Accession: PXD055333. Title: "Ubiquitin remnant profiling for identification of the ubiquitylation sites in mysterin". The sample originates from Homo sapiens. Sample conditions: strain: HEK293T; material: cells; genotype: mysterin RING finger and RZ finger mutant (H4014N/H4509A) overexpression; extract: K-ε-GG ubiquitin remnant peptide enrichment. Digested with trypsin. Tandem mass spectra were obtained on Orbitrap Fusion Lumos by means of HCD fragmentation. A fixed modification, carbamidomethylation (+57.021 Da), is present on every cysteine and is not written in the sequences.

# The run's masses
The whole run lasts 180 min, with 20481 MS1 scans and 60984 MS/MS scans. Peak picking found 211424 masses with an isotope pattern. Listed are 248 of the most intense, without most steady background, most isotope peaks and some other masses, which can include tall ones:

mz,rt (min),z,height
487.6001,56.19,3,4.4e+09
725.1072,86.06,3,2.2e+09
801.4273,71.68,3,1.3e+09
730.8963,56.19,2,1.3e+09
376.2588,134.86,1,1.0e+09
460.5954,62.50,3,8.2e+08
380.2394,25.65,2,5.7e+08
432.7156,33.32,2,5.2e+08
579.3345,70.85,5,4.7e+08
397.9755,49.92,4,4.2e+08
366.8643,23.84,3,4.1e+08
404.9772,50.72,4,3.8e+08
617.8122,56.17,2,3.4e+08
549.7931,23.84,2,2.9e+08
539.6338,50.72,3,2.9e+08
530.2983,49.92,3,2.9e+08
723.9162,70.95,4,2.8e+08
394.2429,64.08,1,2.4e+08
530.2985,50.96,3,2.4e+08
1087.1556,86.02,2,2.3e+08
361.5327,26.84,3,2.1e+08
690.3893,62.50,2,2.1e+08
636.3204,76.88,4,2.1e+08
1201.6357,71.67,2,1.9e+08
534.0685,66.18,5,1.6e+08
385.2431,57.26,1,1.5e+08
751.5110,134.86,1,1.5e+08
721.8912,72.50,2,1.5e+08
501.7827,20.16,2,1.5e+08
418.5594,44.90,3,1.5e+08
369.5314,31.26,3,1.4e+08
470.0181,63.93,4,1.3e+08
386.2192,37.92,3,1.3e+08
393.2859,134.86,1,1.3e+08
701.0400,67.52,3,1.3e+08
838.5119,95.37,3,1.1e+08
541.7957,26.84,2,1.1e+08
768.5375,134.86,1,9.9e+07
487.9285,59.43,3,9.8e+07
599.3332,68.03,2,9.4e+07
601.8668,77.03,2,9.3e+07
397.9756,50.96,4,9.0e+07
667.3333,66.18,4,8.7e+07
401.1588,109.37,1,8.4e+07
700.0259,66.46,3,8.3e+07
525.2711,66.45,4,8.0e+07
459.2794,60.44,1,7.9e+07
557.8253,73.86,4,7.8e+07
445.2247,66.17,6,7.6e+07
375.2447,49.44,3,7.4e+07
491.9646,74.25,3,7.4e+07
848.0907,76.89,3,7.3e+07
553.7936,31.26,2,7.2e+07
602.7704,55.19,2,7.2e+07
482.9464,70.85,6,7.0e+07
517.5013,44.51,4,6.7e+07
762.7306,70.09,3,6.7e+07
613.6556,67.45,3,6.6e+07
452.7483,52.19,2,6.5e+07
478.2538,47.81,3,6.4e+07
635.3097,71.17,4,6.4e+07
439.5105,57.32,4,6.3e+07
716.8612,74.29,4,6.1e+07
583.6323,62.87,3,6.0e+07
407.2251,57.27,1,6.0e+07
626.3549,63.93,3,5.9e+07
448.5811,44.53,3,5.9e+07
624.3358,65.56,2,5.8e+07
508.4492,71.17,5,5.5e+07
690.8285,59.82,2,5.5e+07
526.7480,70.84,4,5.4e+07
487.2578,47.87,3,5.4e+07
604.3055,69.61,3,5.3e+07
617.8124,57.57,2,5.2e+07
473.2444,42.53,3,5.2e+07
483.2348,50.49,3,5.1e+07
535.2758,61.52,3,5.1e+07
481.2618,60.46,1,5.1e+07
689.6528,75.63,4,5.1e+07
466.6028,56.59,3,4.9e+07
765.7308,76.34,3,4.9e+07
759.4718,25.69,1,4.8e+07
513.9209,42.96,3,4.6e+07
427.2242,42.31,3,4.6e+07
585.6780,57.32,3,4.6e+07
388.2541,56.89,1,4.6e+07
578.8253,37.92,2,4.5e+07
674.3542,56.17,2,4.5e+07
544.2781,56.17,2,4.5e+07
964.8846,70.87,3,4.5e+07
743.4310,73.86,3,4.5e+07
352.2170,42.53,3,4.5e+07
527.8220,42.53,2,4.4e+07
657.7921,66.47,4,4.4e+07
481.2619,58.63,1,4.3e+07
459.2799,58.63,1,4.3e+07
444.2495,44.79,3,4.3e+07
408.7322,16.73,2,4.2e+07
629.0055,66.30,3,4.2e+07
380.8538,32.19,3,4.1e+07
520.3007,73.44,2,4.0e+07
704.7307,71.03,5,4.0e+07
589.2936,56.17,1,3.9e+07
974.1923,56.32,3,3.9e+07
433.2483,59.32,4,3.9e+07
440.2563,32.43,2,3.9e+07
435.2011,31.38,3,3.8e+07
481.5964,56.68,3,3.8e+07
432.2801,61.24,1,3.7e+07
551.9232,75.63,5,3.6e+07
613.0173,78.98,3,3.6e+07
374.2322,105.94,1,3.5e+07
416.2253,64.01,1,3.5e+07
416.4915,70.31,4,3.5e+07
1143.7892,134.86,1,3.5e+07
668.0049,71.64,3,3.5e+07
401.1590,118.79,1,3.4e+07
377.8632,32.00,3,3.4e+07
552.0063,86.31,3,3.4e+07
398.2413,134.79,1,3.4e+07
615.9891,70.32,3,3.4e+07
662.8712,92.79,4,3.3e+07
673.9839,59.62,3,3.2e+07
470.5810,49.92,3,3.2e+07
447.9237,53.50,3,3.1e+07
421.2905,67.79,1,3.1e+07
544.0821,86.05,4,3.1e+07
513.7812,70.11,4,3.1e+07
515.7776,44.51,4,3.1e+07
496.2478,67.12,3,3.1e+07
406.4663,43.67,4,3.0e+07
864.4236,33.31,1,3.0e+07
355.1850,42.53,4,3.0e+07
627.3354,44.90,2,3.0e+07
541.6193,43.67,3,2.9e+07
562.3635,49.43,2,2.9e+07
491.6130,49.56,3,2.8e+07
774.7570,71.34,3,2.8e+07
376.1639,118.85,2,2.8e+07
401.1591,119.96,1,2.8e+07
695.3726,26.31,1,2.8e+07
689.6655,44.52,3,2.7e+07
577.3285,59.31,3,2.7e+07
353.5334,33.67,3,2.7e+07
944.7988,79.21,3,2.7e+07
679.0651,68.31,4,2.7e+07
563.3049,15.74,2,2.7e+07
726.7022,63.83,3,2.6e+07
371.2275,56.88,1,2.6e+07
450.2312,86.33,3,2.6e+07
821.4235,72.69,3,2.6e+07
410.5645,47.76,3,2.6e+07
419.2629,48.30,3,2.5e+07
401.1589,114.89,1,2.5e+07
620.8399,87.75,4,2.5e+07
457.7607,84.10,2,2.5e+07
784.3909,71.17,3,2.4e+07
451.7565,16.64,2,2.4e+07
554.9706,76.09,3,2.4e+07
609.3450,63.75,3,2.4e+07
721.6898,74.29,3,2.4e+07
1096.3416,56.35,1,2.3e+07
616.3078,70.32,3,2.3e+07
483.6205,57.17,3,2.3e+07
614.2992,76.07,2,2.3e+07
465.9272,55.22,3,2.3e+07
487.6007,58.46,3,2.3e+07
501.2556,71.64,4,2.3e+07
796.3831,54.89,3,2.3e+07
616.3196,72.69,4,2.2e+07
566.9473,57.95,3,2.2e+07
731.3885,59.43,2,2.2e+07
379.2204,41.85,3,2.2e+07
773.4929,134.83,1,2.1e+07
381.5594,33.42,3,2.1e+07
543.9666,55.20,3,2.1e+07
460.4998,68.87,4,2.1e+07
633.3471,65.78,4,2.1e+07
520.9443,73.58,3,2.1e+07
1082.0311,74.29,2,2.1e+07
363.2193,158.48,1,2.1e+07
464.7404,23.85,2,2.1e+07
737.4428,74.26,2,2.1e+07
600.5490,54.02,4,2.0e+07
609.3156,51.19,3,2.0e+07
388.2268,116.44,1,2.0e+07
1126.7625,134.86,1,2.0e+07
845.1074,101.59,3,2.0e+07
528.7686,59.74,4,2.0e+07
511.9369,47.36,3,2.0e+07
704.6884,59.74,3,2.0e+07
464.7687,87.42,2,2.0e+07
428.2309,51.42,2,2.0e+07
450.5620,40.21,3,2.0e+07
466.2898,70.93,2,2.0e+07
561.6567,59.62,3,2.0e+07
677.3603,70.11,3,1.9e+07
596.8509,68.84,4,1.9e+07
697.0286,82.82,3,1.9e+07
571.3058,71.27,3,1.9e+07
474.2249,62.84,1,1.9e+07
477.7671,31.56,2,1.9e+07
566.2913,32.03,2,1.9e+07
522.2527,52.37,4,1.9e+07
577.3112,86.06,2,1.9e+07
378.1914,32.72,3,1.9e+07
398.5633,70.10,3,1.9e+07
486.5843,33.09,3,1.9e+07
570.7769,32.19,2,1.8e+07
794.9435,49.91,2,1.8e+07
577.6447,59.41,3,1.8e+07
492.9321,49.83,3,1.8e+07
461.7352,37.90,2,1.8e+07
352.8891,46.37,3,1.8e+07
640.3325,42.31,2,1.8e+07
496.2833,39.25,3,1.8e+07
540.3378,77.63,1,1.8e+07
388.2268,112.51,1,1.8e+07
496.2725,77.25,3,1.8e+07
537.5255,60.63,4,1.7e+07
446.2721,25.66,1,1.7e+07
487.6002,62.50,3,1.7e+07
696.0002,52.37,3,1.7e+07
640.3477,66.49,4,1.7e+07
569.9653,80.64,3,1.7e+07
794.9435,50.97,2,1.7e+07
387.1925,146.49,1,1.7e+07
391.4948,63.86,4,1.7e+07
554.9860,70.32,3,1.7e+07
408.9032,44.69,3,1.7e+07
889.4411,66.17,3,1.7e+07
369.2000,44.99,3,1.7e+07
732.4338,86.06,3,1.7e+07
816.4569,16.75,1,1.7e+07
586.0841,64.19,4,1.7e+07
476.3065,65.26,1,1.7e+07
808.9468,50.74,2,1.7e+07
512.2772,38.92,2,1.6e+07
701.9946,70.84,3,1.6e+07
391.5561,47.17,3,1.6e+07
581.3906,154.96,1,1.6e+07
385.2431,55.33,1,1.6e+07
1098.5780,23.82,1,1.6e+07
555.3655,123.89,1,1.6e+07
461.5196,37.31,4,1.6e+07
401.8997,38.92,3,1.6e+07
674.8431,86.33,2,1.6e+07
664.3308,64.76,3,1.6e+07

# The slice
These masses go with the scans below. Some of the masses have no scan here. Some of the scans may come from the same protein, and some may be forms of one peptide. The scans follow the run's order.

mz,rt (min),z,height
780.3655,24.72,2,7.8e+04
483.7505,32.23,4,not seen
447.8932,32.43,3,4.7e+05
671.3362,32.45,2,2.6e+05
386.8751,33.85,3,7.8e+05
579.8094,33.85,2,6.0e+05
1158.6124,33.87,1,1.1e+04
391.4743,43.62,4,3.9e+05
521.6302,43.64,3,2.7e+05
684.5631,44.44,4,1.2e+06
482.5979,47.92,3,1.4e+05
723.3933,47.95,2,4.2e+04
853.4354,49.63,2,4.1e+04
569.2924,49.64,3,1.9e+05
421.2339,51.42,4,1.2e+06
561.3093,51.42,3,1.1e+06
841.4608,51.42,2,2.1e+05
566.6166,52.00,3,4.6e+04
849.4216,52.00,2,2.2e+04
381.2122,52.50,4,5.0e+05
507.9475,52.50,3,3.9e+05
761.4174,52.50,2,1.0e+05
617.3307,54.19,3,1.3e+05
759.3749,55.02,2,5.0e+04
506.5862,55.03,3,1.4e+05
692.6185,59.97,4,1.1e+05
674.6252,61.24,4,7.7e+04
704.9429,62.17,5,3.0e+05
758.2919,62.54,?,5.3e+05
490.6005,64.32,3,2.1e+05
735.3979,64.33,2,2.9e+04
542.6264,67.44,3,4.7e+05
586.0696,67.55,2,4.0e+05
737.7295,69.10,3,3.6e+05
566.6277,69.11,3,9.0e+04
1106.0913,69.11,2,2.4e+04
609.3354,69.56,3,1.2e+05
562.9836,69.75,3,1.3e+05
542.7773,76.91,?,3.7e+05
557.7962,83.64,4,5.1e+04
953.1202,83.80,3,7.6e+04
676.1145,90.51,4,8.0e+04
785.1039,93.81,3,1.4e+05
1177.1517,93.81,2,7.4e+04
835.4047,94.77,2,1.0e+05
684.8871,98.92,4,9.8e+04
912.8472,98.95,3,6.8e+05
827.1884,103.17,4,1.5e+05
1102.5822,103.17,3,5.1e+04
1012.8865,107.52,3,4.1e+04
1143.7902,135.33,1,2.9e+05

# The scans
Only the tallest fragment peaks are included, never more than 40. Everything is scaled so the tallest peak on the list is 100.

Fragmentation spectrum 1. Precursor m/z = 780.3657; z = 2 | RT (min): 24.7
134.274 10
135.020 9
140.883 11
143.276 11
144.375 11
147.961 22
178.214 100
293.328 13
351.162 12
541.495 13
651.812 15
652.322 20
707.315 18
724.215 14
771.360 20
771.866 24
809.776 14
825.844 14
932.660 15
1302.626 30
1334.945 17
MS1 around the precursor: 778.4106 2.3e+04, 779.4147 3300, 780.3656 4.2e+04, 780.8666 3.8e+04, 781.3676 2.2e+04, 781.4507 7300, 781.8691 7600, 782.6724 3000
Fragment matches: none
Peptide call: unidentified

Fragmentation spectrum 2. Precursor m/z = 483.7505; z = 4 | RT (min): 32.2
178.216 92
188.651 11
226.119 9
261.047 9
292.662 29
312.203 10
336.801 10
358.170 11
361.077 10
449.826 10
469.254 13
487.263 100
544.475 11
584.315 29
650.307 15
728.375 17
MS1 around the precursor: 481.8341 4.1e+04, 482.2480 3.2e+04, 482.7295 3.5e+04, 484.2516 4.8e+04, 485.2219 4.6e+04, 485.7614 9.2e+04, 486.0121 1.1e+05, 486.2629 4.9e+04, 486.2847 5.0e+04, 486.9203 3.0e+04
Fragment matches:
487.26  y4
584.32  y5 +P
292.66  y5²⁺
728.38  y7 +SG
650.31  b5
469.25  y4-H2O
226.12  PQ internal
Peptide call: QHQQQK(gg)ALQSGPPQSR
Confidence: probable, 90%
From: Insulin-like growth factor 2 mRNA-binding protein 3 (IGF2BP3, O00425)

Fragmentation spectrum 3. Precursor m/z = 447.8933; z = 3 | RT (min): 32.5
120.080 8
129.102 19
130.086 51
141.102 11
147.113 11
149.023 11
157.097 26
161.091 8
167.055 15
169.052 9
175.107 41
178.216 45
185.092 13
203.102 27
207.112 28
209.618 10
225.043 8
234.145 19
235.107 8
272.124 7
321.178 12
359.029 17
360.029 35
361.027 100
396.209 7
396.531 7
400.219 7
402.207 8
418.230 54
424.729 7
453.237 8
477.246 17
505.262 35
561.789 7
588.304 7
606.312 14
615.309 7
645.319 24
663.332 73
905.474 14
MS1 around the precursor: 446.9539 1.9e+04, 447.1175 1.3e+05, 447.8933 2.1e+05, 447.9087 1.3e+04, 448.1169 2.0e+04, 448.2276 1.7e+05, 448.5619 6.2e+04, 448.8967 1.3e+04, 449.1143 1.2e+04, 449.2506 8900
Fragment matches:
147.11  y1 +K
234.15  y2 +S
321.18  y3 +S
161.09  y3²⁺
418.23  y4 +P
209.62  y4²⁺
505.26  y5 +S
606.31  y6 +T
663.33  y7 +G
905.47  y8 +K(gg)
453.24  y8²⁺
203.10  b2 +TT
129.10  y1-H2O
130.09  y1-NH3
400.22  y4-H2O
588.30  y6-H2O
645.32  y7-H2O
185.09  b2-H2O
272.12  b3-H2O
175.11  a2
207.11  SF-CO internal
235.11  SF internal
477.25  SFK(gg) internal
120.08  immonium F
Peptide call: TTSFK(gg)GTSPSSK
Confidence: secure, 99%
From: BTB/POZ domain-containing adapter for CUL3-mediated RhoA degradation protein 3 (KCTD10, Q9H3F6)

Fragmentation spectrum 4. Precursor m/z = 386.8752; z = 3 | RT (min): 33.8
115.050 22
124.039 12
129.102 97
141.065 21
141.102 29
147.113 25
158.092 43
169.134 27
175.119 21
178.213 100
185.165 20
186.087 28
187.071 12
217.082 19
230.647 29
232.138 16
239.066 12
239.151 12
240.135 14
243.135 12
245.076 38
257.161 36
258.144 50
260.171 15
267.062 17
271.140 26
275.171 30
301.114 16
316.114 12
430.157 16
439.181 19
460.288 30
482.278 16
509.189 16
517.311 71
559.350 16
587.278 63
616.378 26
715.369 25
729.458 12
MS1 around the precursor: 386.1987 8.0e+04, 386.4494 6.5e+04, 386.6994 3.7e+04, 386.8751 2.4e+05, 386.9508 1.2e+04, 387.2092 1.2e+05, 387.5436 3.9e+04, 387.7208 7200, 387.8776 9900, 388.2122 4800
Fragment matches:
147.11  y1 +K
275.17  y2 +Q
517.31  y3 +K(gg)
616.38  y4 +V
729.46  y5 +L
186.09  b2 +NA
301.11  b3 +D
430.16  b4 +E
129.10  y1-H2O
257.16  y2-H2O
258.14  y2-NH3
158.09  a2
316.11  ADE internal
Peptide call: NADELVK(gg)QK
Confidence: secure, 99%
From: T-complex protein 1 subunit alpha (TCP1, P17987)

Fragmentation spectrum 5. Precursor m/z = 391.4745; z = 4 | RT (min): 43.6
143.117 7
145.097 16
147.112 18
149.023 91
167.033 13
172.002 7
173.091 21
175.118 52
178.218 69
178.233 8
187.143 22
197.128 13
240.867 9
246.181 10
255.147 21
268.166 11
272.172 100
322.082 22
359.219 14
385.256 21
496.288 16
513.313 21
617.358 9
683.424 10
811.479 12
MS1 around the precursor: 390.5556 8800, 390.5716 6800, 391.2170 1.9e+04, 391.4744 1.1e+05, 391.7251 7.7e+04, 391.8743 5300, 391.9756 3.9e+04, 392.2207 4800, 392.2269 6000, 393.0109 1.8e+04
Fragment matches:
175.12  y1 +R
272.17  y2 +P
385.26  y3 +L
513.31  y4 +Q
683.42  y6 +AV
811.48  y7 +Q
173.09  b2 +AT
255.15  y2-NH3
496.29  y4-NH3
268.17  b3-H2O
145.10  a2
Peptide call: ATLSK(gg)HQAVQLPR
Confidence: secure, 99%
From: Polypyrimidine tract-binding protein 3 (PTBP3, O95758)

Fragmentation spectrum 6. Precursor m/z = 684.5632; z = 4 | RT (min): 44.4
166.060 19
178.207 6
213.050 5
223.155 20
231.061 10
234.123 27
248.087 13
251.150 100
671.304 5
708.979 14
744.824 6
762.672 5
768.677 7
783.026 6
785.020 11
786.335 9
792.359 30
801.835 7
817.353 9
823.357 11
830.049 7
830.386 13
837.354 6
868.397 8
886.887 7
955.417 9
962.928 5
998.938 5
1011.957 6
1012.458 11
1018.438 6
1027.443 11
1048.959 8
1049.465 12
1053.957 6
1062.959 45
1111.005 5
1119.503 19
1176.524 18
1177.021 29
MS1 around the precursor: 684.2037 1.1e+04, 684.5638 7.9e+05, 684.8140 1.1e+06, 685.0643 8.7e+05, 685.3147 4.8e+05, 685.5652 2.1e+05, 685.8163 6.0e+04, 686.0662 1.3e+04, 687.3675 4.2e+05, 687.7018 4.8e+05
Fragment matches:
248.09  y2 +ND
786.34  y15²⁺
251.15  b2 +LH
1011.96  b17²⁺
768.68  b20³⁺ +HSG
792.36  b21³⁺ +A
830.05  b22³⁺ +L
231.06  y2-NH3
671.30  b11-NH3²⁺
223.16  a2
830.39  b22³⁺+i
1012.46  b17²⁺+i
Peptide call: LHPESK(gg)DDKHGSYEDAVHSGALND
Confidence: uncertain, 50%
Other possibilities: LHPESKDDK(gg)HGSYEDAVHSGALND [uncertain, 40%]
From: T-complex protein 1 subunit alpha (TCP1, P17987)

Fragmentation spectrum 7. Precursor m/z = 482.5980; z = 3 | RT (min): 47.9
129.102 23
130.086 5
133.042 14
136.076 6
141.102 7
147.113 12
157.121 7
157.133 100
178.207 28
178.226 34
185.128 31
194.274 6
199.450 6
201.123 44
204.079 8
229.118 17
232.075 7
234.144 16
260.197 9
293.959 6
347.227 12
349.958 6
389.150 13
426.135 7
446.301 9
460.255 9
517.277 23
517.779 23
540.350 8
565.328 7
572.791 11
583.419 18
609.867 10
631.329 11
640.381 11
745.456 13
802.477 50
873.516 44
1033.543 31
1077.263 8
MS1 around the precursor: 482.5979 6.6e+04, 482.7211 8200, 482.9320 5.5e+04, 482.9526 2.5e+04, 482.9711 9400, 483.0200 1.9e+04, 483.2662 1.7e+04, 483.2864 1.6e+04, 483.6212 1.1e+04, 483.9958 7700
Fragment matches:
147.11  y1 +K
234.14  y2 +S
347.23  y3 +L
446.30  y4 +V
745.46  y6 +GK(gg)
802.48  y7 +G
873.52  y8 +A
1033.54  y9 +C
517.28  y9²⁺
631.33  y11²⁺ +VE
185.13  b2 +AI
129.10  y1-H2O
130.09  y1-NH3
572.79  y10-H2O²⁺
157.13  a2
201.12  LS internal
204.08  CA-CO internal
229.12  VE internal
232.08  CA internal
389.15  VEC internal
133.04  immonium C(cam)
517.78  y9²⁺+i
Peptide call: AIVECAGGK(gg)VLSK
Confidence: secure, 99%
From: PAX-interacting protein 1 (PAXIP1, Q6ZW49)

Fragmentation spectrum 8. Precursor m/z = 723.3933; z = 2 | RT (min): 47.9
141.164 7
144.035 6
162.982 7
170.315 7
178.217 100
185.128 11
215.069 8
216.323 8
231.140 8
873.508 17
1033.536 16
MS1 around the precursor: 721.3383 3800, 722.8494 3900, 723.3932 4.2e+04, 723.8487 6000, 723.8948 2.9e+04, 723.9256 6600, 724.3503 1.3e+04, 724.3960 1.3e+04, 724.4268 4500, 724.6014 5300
Same neutral mass as scan 7, at another charge and at about the same time. Recurring here: that scan's b2, y8 and y9.
Fragment matches:
873.51  y8
1033.54  y9 +C
185.13  b2 +AI
Peptide call: AIVECAGGK(gg)VLSK
Confidence: favoured, 80%
Other possibilities: AIVECAGGKVLSK(gg) [outside chance, 10%]
From: PAX-interacting protein 1 (PAXIP1, Q6ZW49)

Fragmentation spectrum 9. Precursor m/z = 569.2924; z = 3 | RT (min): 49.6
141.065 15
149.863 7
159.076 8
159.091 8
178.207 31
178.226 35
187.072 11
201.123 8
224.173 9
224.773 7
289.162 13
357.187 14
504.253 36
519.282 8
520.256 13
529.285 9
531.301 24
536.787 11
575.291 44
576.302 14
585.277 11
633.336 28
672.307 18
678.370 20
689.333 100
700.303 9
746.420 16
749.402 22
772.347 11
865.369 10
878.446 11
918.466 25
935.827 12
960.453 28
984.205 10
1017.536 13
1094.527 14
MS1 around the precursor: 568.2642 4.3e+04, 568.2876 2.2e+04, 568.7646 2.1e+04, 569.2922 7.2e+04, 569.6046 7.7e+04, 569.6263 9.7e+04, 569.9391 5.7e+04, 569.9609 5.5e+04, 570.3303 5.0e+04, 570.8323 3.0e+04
Fragment matches:
504.25  y4
575.29  y5 +A
689.33  y6 +N
960.45  y9 +N(deam)GV
357.19  b2 +NK(gg)
520.26  b3 +Y
633.34  b4 +L
746.42  b5 +I
918.47  b7 +N(deam)G
1017.54  b8 +V
672.31  y6-NH3
Peptide call: NK(gg)YLIN(deam)GVNANNTR
Confidence: probable, 90%
From: Structural maintenance of chromosomes protein 2 (SMC2, O95347)

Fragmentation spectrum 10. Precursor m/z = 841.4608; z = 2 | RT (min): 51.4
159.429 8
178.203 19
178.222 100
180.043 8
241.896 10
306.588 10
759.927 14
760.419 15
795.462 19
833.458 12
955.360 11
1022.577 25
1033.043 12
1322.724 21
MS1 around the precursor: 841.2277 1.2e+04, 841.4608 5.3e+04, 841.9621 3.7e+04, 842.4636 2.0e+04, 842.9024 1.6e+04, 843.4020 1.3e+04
Fragment matches:
795.46  y6
1022.58  y8 +NI
1322.72  y11 +NSV
759.93  y13²⁺ +PV
Peptide call: YPVNSVNILK(gg)AHGR
Confidence: probable, 90%
From: T-complex protein 1 subunit alpha (TCP1, P17987)

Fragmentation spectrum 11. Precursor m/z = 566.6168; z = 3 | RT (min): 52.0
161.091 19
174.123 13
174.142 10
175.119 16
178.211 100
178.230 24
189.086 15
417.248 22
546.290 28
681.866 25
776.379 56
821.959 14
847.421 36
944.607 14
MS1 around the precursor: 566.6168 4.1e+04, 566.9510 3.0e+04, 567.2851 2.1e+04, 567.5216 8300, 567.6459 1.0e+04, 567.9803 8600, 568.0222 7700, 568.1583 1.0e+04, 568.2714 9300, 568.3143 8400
Fragment matches:
175.12  y1 +R
417.25  y3 +IE
546.29  y4 +E
776.38  y6 +TE
847.42  y7 +A
189.09  b2 +ST
161.09  a2
Peptide call: STGK(gg)YSLATEEIER
Confidence: probable, 90%
From: TBC1 domain family member 9B (TBC1D9B, Q66K14)

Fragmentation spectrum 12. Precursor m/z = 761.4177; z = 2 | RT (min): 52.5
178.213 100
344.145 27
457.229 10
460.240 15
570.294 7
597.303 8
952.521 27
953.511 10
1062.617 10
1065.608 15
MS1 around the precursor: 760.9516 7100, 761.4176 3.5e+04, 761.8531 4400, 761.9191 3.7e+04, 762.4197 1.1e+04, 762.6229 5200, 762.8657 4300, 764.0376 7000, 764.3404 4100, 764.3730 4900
Fragment matches:
460.24  y4
597.30  y5 +H
952.52  y7 +K(gg)L
1065.61  y8 +I
344.15  b3 +IDD
457.23  b4 +L
Peptide call: IDDLIK(gg)LHPESK
Confidence: probable, 90%
From: T-complex protein 1 subunit alpha (TCP1, P17987)

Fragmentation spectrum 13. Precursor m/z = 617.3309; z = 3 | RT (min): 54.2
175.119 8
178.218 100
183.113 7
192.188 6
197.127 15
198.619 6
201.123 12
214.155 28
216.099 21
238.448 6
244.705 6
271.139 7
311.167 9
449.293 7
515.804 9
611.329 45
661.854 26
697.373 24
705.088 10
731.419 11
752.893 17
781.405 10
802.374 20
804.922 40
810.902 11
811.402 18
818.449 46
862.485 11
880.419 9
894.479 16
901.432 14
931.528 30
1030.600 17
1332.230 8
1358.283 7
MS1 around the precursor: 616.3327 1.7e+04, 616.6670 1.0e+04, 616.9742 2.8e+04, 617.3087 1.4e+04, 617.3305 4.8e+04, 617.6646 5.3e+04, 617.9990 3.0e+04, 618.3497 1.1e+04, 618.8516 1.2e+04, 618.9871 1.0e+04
Fragment matches:
175.12  y1 +R
731.42  y5
818.45  y6 +S
931.53  y7 +L
1030.60  y8 +V
515.80  y8²⁺
661.85  y10²⁺ +YE
697.37  y11²⁺ +A
804.92  y13²⁺ +SQ
752.89  y12-NH3²⁺
311.17  b3-H2O
802.37  b7-H2O
901.43  b8-H2O
214.16  a2
611.33  precursor-H2O³⁺
183.11  IS-H2O internal
201.12  IS internal
216.10  SQ internal
Peptide call: QISQAYEVLSDAK(gg)KR
Confidence: favoured, 65%
Other possibilities: QISQAYEVLSDAKK(gg)R [outside chance, 35%]
From: DnaJ homolog subfamily A member 1 (DNAJA1, P31689)

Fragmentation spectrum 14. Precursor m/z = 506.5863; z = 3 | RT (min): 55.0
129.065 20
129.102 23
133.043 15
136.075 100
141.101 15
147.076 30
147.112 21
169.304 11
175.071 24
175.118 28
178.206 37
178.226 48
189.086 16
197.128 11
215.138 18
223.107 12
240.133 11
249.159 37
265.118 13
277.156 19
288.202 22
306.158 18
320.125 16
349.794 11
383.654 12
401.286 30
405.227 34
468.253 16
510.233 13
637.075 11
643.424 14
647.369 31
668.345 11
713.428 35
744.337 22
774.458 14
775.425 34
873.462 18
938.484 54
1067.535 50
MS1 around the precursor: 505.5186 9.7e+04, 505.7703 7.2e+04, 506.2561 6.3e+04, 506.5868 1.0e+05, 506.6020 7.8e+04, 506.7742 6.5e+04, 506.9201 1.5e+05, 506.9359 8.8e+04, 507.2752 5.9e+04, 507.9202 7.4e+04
Fragment matches:
175.12  y1 +R
306.16  y2 +M
405.23  y3 +V
647.37  y4 +K(gg)
775.43  y5 +Q
938.48  y6 +Y
1067.54  y7 +E
175.07  b2 +SS
320.13  b3-H2O
147.08  a2
249.16  YL-CO internal
277.16  YL internal
136.08  immonium Y
Peptide call: SSYLEYQK(gg)VMR
Confidence: secure, 99%
From: Structural maintenance of chromosomes protein 2 (SMC2, O95347)

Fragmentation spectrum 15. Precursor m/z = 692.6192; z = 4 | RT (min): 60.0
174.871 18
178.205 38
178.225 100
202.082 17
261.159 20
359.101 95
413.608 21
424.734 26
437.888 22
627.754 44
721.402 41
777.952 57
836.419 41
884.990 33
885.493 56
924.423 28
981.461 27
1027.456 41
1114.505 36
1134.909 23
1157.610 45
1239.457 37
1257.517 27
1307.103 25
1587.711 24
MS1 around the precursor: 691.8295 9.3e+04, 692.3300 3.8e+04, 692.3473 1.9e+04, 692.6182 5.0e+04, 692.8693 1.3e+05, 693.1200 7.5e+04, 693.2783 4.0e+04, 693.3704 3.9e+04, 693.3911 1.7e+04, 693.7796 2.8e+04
Fragment matches:
1157.61  y10
721.40  y13²⁺ +GVK
777.95  y14²⁺ +L
884.99  y16²⁺ +DV
836.42  b6
1114.51  b8 +YD
981.46  b7-H2O
885.49  y16²⁺+i
Peptide call: VK(gg)ETTYYDVLGVKPNATQEELKK
Confidence: probable, 90%
From: DnaJ homolog subfamily A member 1 (DNAJA1, P31689)

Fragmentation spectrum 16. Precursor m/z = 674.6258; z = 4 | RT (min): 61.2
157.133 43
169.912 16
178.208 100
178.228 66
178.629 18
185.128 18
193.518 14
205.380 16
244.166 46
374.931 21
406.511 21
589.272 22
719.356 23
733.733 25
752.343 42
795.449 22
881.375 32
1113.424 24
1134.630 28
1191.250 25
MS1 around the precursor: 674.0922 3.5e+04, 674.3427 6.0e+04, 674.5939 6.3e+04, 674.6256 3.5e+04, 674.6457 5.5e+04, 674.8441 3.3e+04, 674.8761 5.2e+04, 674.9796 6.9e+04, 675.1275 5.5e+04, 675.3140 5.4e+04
Fragment matches:
244.17  y2 +PK
795.45  y7
1134.63  y10 +PIE
185.13  b2 +AI
157.13  a2
Peptide call: AIEALSGK(gg)IELHGKPIEVEHSVPK
Confidence: outside chance, 30%
Other possibilities: AIEALSGKIELHGK(gg)PIEVEHSVPK [outside chance, 30%]; another sequence or form [uncertain, 40%]
From: Insulin-like growth factor 2 mRNA-binding protein 3 (IGF2BP3, O00425), if the peptide is right

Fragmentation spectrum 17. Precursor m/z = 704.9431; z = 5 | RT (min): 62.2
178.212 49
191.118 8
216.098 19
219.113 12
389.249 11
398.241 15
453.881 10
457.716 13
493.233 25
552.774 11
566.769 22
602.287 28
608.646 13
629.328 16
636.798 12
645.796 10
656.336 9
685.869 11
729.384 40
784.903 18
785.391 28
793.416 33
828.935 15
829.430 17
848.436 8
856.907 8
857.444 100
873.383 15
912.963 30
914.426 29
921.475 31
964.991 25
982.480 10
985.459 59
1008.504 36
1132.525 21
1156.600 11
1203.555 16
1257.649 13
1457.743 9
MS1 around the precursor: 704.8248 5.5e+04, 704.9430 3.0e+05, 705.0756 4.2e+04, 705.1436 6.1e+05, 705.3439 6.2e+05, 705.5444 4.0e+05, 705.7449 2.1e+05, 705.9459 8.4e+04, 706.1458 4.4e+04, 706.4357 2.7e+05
Fragment matches:
389.25  y2 +K(gg)K
1156.60  y8
1257.65  y9 +T
629.33  y9²⁺
685.87  y10²⁺ +L
729.38  y11²⁺ +S
793.42  y12²⁺ +Q
828.94  y13²⁺ +A
857.44  y14²⁺ +G
921.48  y15²⁺ +Q
964.99  y16²⁺ +S
1008.50  y17²⁺ +S
656.34  b5
914.43  b7 +EE
457.72  b7²⁺
985.46  b8 +A
493.23  b8²⁺
1132.53  b9 +F
566.77  b9²⁺
1203.56  b10 +A
602.29  b10²⁺
645.80  b11²⁺ +S
784.90  y12-NH3²⁺
848.44  y14-H2O²⁺
912.96  y15-NH3²⁺
191.12  b3-NH3²⁺
636.80  b11-H2O²⁺
216.10  SQ internal
219.11  AF internal
829.43  y13²⁺+i
Peptide call: LQREEEEAFASSQSSQGAQSLTFSKFEEK(gg)K
Confidence: uncertain, 60%
Other possibilities: LQREEEEAFASSQSSQGAQSLTFSKFEEKK(gg) [outside chance, 35%]
From: Rab5 GDP/GTP exchange factor (RABGEF1, Q9UJ41)

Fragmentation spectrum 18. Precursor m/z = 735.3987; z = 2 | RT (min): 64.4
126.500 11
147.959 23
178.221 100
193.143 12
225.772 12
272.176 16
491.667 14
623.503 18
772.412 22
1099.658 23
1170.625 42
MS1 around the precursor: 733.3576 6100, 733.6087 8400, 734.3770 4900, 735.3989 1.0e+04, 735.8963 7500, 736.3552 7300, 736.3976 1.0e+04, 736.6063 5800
Fragment matches:
272.18  y2 +PR
772.41  y6
1170.63  y10
Peptide call: WIGLDLSNGK(gg)PR
Confidence: probable, 90%
From: T-complex protein 1 subunit alpha (TCP1, P17987)

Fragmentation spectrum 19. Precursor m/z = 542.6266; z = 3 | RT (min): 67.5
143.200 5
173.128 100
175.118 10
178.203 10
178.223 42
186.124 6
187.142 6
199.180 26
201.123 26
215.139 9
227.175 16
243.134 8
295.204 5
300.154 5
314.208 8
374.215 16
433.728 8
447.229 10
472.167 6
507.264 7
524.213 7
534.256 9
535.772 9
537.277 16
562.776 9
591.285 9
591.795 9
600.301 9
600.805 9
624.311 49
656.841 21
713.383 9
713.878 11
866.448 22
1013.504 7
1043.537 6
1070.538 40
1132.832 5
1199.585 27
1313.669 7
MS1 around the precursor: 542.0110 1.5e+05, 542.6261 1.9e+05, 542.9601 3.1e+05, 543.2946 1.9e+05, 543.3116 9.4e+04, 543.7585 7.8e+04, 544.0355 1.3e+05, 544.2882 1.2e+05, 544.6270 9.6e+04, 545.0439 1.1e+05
Fragment matches:
175.12  y1 +R
374.22  y3 +AQ
537.28  y4 +Y
624.31  y5 +S
866.45  y6 +K(gg)
433.73  y6²⁺
1013.50  y7 +F
507.26  y7²⁺
1070.54  y8 +G
535.77  y8²⁺
1199.59  y9 +E
600.30  y9²⁺
656.84  y10²⁺ +L
713.38  y11²⁺ +I
201.12  b2 +SI
314.21  b3 +I
591.29  y9-H2O²⁺
173.13  a2
199.18  II-CO internal
215.14  LE-CO internal
227.18  II internal
243.13  LE internal
300.15  LEG internal
600.81  y9²⁺+i
Peptide call: SIILEGFK(gg)SYAQR
Confidence: secure, 99%
From: Structural maintenance of chromosomes protein 2 (SMC2, O95347)

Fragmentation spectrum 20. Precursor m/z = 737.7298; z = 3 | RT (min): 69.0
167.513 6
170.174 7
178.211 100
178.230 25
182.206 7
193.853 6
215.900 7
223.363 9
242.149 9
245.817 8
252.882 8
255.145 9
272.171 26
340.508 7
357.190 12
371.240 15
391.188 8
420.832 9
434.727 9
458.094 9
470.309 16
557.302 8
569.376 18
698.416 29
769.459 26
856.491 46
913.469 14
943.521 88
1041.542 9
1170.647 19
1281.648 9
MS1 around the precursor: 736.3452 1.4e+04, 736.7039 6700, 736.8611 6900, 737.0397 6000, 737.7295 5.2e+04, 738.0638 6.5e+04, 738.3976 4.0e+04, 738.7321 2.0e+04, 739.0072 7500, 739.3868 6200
Fragment matches:
272.17  y2 +PR
371.24  y3 +V
470.31  y4 +V
569.38  y5 +V
698.42  y6 +E
769.46  y7 +A
856.49  y8 +S
943.52  y9 +S
1170.65  y11 +NL
357.19  b3 +GGK(gg)
557.30  b5 +TV
913.47  b8 +NEL
1041.54  b9 +Q
255.15  y2-NH3
242.15  LQ internal
Peptide call: GGK(gg)TVNELQNLSSAEVVVPR
Confidence: secure, 99%
From: Insulin-like growth factor 2 mRNA-binding protein 3 (IGF2BP3, O00425)

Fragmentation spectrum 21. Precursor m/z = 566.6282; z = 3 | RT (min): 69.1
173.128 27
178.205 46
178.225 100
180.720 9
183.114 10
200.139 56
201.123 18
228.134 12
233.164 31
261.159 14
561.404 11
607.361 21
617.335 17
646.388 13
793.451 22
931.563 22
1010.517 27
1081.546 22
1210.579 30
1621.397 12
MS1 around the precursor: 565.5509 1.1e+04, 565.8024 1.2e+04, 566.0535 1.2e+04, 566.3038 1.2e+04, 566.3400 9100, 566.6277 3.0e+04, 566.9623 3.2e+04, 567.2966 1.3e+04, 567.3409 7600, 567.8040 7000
Fragment matches:
183.11  y3²⁺ +AFK
607.36  y4 +K(gg)
793.45  y6 +SV
1010.52  y8 +GC
1081.55  y9 +A
1210.58  y10 +E
228.13  b2 +NL
617.34  b5 +FIE
200.14  a2
233.16  LF-CO internal
261.16  LF internal
Peptide call: NLFIEAGCSVK(gg)AFK
Confidence: secure, 98%
From: Polypyrimidine tract-binding protein 3 (PTBP3, O95758)

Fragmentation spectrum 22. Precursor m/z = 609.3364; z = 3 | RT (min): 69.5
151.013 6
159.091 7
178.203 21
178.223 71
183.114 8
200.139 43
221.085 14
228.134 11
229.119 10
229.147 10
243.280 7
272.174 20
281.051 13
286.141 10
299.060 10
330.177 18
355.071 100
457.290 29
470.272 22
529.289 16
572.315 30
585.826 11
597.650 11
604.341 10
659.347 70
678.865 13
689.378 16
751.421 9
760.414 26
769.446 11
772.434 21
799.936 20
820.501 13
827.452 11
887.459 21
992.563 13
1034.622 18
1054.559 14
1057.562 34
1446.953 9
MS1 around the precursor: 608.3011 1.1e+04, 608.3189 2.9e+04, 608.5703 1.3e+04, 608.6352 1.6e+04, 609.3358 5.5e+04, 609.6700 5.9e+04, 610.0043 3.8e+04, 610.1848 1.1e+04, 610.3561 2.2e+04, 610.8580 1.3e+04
Fragment matches: none
Peptide call: no confident match

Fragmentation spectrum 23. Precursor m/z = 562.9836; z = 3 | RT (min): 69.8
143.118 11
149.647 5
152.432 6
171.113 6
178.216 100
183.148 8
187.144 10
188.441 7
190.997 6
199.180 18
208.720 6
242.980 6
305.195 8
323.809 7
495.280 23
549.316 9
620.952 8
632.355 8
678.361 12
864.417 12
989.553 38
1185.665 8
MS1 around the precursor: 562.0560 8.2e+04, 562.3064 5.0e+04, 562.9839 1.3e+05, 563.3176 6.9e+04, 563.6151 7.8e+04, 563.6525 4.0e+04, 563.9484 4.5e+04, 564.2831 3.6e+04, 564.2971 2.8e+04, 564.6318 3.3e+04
Fragment matches:
989.55  y7
495.28  y7²⁺
1185.67  y9 +PV
171.11  b2 +AV
143.12  a2
Peptide call: AVVMTPVPLFSK(gg)QR
Confidence: probable, 90%
From: Cyclin-G-associated kinase (GAK, O14976)

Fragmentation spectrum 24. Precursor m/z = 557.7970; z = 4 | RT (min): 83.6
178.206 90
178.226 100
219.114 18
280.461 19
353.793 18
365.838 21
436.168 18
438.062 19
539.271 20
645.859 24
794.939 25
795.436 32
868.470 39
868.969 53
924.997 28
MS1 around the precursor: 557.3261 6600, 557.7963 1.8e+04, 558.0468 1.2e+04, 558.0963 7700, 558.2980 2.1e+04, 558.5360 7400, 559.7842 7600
Fragment matches:
645.86  y9²⁺
794.94  y12²⁺ +ANL
868.47  y13²⁺ +F
925.00  y14²⁺ +L
795.44  y12²⁺+i
868.97  y13²⁺+i
Peptide call: MTFLFANLK(gg)DRDFLVQR
Confidence: probable, 90%
From: TBC1 domain family member 9B (TBC1D9B, Q66K14) (or a close relative)

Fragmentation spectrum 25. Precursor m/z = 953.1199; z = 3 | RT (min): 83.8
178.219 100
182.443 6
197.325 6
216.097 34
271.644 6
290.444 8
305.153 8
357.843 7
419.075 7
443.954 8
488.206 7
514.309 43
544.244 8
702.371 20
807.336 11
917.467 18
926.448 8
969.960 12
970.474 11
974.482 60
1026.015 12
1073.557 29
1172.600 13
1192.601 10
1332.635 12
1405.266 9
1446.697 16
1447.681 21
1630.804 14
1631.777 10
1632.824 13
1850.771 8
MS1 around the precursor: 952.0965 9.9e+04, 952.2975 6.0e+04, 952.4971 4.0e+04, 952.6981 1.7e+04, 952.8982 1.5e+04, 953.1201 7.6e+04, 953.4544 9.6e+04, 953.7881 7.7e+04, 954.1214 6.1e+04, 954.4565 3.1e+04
Fragment matches:
514.31  y3 +PK(gg)R
702.37  y5 +GM
917.47  y7 +SQ
974.48  y8 +G
1073.56  y9 +V
1172.60  y10 +V
1332.64  y11 +C
1446.70  y12 +N
1630.80  y14 +AL
1026.02  y18²⁺
216.10  b2 +SQ
807.34  b7
Peptide call: SQMESMLISGYALNCVVGSQGMPK(gg)R
Confidence: probable, 90%
From: T-complex protein 1 subunit alpha (TCP1, P17987)

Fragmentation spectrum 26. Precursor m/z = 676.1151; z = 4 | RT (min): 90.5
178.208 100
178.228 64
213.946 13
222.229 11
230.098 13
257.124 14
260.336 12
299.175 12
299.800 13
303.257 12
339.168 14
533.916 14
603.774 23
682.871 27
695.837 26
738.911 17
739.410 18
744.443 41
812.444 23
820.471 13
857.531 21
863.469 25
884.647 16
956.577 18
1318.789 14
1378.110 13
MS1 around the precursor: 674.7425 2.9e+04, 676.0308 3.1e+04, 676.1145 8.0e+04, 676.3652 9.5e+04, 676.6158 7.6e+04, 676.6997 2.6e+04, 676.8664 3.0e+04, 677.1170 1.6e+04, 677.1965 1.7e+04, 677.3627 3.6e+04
Fragment matches:
603.77  y10²⁺
695.84  y12²⁺ +AL
744.44  b6
857.53  b7 +L
956.58  b8 +V
Peptide call: NLKFQLLVQQVALGTMMHCQTLK
Confidence: uncertain, 60%
Other possibilities: another sequence or form [uncertain, 40%]
From: Elongation factor Ts, mitochondrial (TSFM, P43897), if the peptide is right

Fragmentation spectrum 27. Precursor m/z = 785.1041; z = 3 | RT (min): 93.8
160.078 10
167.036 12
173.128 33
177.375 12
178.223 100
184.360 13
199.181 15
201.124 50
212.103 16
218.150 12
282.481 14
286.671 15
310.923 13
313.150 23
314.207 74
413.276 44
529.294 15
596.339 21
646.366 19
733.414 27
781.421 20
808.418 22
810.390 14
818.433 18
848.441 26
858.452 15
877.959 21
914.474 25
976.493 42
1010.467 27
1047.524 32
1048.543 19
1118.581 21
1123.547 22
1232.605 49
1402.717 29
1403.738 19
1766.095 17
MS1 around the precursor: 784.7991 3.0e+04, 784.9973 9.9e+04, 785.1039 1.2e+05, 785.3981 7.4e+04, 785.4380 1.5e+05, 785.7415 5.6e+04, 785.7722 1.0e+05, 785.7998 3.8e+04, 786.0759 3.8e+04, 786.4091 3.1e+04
Fragment matches:
218.15  y2 +AK
733.41  y7
848.44  y8 +D
976.49  y9 +Q
1047.52  y10 +A
1118.58  y11 +A
1232.61  y12 +N
1402.72  y14 +AV
914.47  y18²⁺
201.12  b2 +SL
314.21  b3 +L
413.28  b4 +V
173.13  a2
212.10  PN internal
313.15  PNT internal
596.34  PNTLAV internal
Peptide call: SLLVIPNTLAVNAAQDSTDLVAK
Confidence: secure, 99%
From: T-complex protein 1 subunit alpha (TCP1, P17987)

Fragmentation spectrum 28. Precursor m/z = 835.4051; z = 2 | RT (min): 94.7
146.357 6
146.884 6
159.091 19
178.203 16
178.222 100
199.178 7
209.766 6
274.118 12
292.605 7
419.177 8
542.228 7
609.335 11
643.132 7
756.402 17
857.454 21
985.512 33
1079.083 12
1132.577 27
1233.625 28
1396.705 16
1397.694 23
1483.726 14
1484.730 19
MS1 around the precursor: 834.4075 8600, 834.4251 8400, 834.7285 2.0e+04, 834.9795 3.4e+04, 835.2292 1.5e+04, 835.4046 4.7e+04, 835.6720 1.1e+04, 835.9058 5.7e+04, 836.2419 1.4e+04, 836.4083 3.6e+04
Fragment matches:
609.34  y5
756.40  y6 +F
857.45  y7 +T
985.51  y8 +Q
1132.58  y9 +F
1233.63  y10 +T
1483.73  y12 +SY
274.12  b2 +WS
419.18  b3-H2O
159.09  immonium W
1484.73  y12+i
Peptide call: WSYTFQTFSFLSR
Confidence: secure, 99%
From: Deoxyguanosine kinase, mitochondrial (DGUOK, Q16854)

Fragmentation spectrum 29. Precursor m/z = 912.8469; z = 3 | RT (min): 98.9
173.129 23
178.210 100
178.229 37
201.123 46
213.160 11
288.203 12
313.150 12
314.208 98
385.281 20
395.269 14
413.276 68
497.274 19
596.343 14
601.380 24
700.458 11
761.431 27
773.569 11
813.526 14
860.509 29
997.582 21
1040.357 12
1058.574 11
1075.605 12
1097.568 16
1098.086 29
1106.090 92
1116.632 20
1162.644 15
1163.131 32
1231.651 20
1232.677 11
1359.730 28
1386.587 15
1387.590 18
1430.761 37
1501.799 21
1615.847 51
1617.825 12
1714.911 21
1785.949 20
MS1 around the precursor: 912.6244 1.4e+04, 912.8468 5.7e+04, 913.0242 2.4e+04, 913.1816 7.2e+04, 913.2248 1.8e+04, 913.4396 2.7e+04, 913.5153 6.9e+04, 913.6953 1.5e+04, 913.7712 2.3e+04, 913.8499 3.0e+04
Relative to scan 27, this peptide measures about 383.23 Da heavier. Recurring here: that scan's b2, b3 and b4. Shifted by that mass: scan 27's y2 to 601.38 (y4 here), y7 to 1116.63 (y9 here), y8 to 1231.65 (y10 here), y9 to 1359.73 (y11 here), y10 to 1430.76 (y12 here).
Fragment matches:
288.20  y2 +LR
601.38  y4 +AK(gg)
813.53  y6 +LV
1116.63  y9 +STD
1231.65  y10 +D
1359.73  y11 +Q
1430.76  y12 +A
1501.80  y13 +A
1615.85  y14 +N
1714.91  y15 +V
1785.95  y16 +A
1106.09  y20²⁺
1162.64  y21²⁺ +I
201.12  b2 +SL
314.21  b3 +L
413.28  b4 +V
1097.57  y20-NH3²⁺
395.27  b4-H2O
173.13  a2
385.28  a4
213.16  LV internal
313.15  PNT internal
497.27  PNTLA internal
596.34  PNTLAV internal
Peptide call: SLLVIPNTLAVNAAQDSTDLVAK(gg)LR
Confidence: secure, 99%
From: T-complex protein 1 subunit alpha (TCP1, P17987)

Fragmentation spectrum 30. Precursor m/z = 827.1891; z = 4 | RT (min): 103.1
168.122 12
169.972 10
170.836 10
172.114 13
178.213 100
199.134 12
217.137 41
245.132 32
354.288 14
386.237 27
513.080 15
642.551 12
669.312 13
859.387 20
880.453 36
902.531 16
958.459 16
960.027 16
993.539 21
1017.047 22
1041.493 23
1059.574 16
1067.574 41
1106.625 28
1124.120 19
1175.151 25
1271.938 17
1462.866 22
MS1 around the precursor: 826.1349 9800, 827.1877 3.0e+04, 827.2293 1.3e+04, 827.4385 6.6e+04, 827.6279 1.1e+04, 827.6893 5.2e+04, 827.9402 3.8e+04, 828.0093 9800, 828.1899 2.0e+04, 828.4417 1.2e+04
Fragment matches:
386.24  y4
880.45  y8
993.54  y9 +L
1106.63  y10 +L
902.53  y16²⁺
960.03  y17²⁺ +D
1017.05  y18²⁺ +N
1067.57  y19²⁺ +T
1124.12  y20²⁺ +I
245.13  b2 +ML
859.39  b8
958.46  b9 +V
1041.49  b10-H2O
217.14  a2
Peptide call: MLVDDIGDVTITNDGATILK(gg)LLEVEHPAAK
Confidence: probable, 90%
From: T-complex protein 1 subunit alpha (TCP1, P17987)

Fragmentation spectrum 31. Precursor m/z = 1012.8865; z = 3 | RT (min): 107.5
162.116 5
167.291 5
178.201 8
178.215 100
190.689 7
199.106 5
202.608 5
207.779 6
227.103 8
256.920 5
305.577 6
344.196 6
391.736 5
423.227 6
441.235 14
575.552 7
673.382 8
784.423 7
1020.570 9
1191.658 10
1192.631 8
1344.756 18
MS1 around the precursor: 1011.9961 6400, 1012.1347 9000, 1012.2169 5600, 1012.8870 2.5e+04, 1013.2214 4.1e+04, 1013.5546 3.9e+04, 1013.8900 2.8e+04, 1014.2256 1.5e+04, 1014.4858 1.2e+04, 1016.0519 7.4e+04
Fragment matches:
1020.57  y7
1344.76  y10 +PVQ
1191.66  y19²⁺
441.24  b4
423.23  b4-H2O
344.20  PFV internal
Peptide call: LTPELTPFVLFTGFEPVQVQQYIK(gg)K
Confidence: uncertain, 55%
Other possibilities: another sequence or form [uncertain, 45%]
From: PAX-interacting protein 1 (PAXIP1, Q6ZW49), if the peptide is right

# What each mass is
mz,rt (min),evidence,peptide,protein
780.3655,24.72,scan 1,unlabelled,-
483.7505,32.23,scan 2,QHQQQK(gg)ALQSGPPQSR,IGF2BP3
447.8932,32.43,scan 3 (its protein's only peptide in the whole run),TTSFK(gg)GTSPSSK,KCTD10 (rests on one peptide)
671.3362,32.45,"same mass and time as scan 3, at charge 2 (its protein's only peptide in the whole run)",TTSFK(gg)GTSPSSK,KCTD10 (rests on one peptide)
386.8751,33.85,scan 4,NADELVK(gg)QK,TCP1
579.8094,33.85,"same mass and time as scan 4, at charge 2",NADELVK(gg)QK,TCP1
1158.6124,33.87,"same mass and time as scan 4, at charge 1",NADELVK(gg)QK,TCP1
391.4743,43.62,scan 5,ATLSK(gg)HQAVQLPR,PTBP3
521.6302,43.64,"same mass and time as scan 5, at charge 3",ATLSK(gg)HQAVQLPR,PTBP3
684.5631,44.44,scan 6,LHPESK(gg)DDKHGSYEDAVHSGALND (site uncertain),TCP1
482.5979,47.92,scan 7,AIVECAGGK(gg)VLSK,PAXIP1
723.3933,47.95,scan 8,AIVECAGGK(gg)VLSK (site uncertain),PAXIP1
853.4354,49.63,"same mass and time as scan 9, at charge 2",NK(gg)YLIN(deam)GVNANNTR,SMC2
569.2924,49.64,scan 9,NK(gg)YLIN(deam)GVNANNTR,SMC2
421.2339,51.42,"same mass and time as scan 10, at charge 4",YPVNSVNILK(gg)AHGR,TCP1
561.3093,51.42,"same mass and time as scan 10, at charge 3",YPVNSVNILK(gg)AHGR,TCP1
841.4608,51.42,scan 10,YPVNSVNILK(gg)AHGR,TCP1
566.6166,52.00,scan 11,STGK(gg)YSLATEEIER,TBC1D9B
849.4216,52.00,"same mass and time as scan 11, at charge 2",STGK(gg)YSLATEEIER,TBC1D9B
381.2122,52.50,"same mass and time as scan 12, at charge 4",IDDLIK(gg)LHPESK,TCP1
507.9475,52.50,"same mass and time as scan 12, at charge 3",IDDLIK(gg)LHPESK,TCP1
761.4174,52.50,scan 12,IDDLIK(gg)LHPESK,TCP1
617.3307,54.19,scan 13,QISQAYEVLSDAK(gg)KR (site uncertain),DNAJA1
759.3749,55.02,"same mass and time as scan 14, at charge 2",SSYLEYQK(gg)VMR,SMC2
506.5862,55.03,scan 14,SSYLEYQK(gg)VMR,SMC2
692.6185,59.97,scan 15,VK(gg)ETTYYDVLGVKPNATQEELKK,DNAJA1
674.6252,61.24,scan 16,AIEALSGK(gg)IELHGKPIEVEHSVPK (only a guess),"IGF2BP3, if the peptide is right"
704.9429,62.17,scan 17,LQREEEEAFASSQSSQGAQSLTFSKFEEK(gg)K (site uncertain),RABGEF1
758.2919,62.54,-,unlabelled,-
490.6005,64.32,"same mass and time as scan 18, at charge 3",WIGLDLSNGK(gg)PR,TCP1
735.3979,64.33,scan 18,WIGLDLSNGK(gg)PR,TCP1
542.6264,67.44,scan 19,SIILEGFK(gg)SYAQR,SMC2
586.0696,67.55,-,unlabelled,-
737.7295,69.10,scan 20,GGK(gg)TVNELQNLSSAEVVVPR,IGF2BP3
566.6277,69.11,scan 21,NLFIEAGCSVK(gg)AFK,PTBP3
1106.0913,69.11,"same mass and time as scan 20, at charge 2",GGK(gg)TVNELQNLSSAEVVVPR,IGF2BP3
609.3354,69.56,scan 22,unlabelled,-
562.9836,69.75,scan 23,AVVMTPVPLFSK(gg)QR,GAK
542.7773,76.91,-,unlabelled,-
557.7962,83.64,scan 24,MTFLFANLK(gg)DRDFLVQR,TBC1D9B (or a close relative)
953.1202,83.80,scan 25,SQMESMLISGYALNCVVGSQGMPK(gg)R,TCP1
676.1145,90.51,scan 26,NLKFQLLVQQVALGTMMHCQTLK (uncertain),"TSFM, if the peptide is right"
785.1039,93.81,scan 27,SLLVIPNTLAVNAAQDSTDLVAK,TCP1
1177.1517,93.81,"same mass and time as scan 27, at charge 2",SLLVIPNTLAVNAAQDSTDLVAK,TCP1
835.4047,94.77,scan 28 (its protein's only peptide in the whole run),WSYTFQTFSFLSR,DGUOK (rests on one peptide)
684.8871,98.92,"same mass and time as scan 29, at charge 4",SLLVIPNTLAVNAAQDSTDLVAK(gg)LR,TCP1
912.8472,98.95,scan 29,SLLVIPNTLAVNAAQDSTDLVAK(gg)LR,TCP1
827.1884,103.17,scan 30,MLVDDIGDVTITNDGATILK(gg)LLEVEHPAAK,TCP1
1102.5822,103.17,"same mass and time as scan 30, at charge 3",MLVDDIGDVTITNDGATILK(gg)LLEVEHPAAK,TCP1
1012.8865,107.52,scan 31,LTPELTPFVLFTGFEPVQVQQYIK(gg)K (uncertain),"PAXIP1, if the peptide is right"
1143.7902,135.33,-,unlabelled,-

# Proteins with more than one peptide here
- Scans 2 and 20: 2 peptides of Insulin-like growth factor 2 mRNA-binding protein 3 (IGF2BP3, O00425). These scans cover residues 506-525 and 562-577 of its 579 residues. Scan 16 may belong here too.
- Scans 4, 6, 10, 12, 18, 25, 27, 29 and 30: 9 peptides of T-complex protein 1 subunit alpha (TCP1, P17987). These scans cover residues 44-73, 103-111, 190-228, 444-468, 485-496 and 527-556 of its 556 residues.
- Scans 5 and 21: 2 peptides of Polypyrimidine tract-binding protein 3 (PTBP3, O95758). These scans cover residues 427-439 and 493-506 of its 552 residues.
- Scans 9, 14 and 19: 3 peptides of Structural maintenance of chromosomes protein 2 (SMC2, O95347). These scans cover residues 5-17, 113-126 and 215-225 of its 1197 residues.
- Scans 11 and 24: 2 peptides of TBC1 domain family member 9B (TBC1D9B, Q66K14). These scans cover residues 373-389 and 542-555 of its 1250 residues. 1 of the peptides could also come from a close relative.
- Scans 13 and 15: 2 peptides of DnaJ homolog subfamily A member 1 (DNAJA1, P31689). These scans cover residues 2-24 and 47-61 of its 397 residues.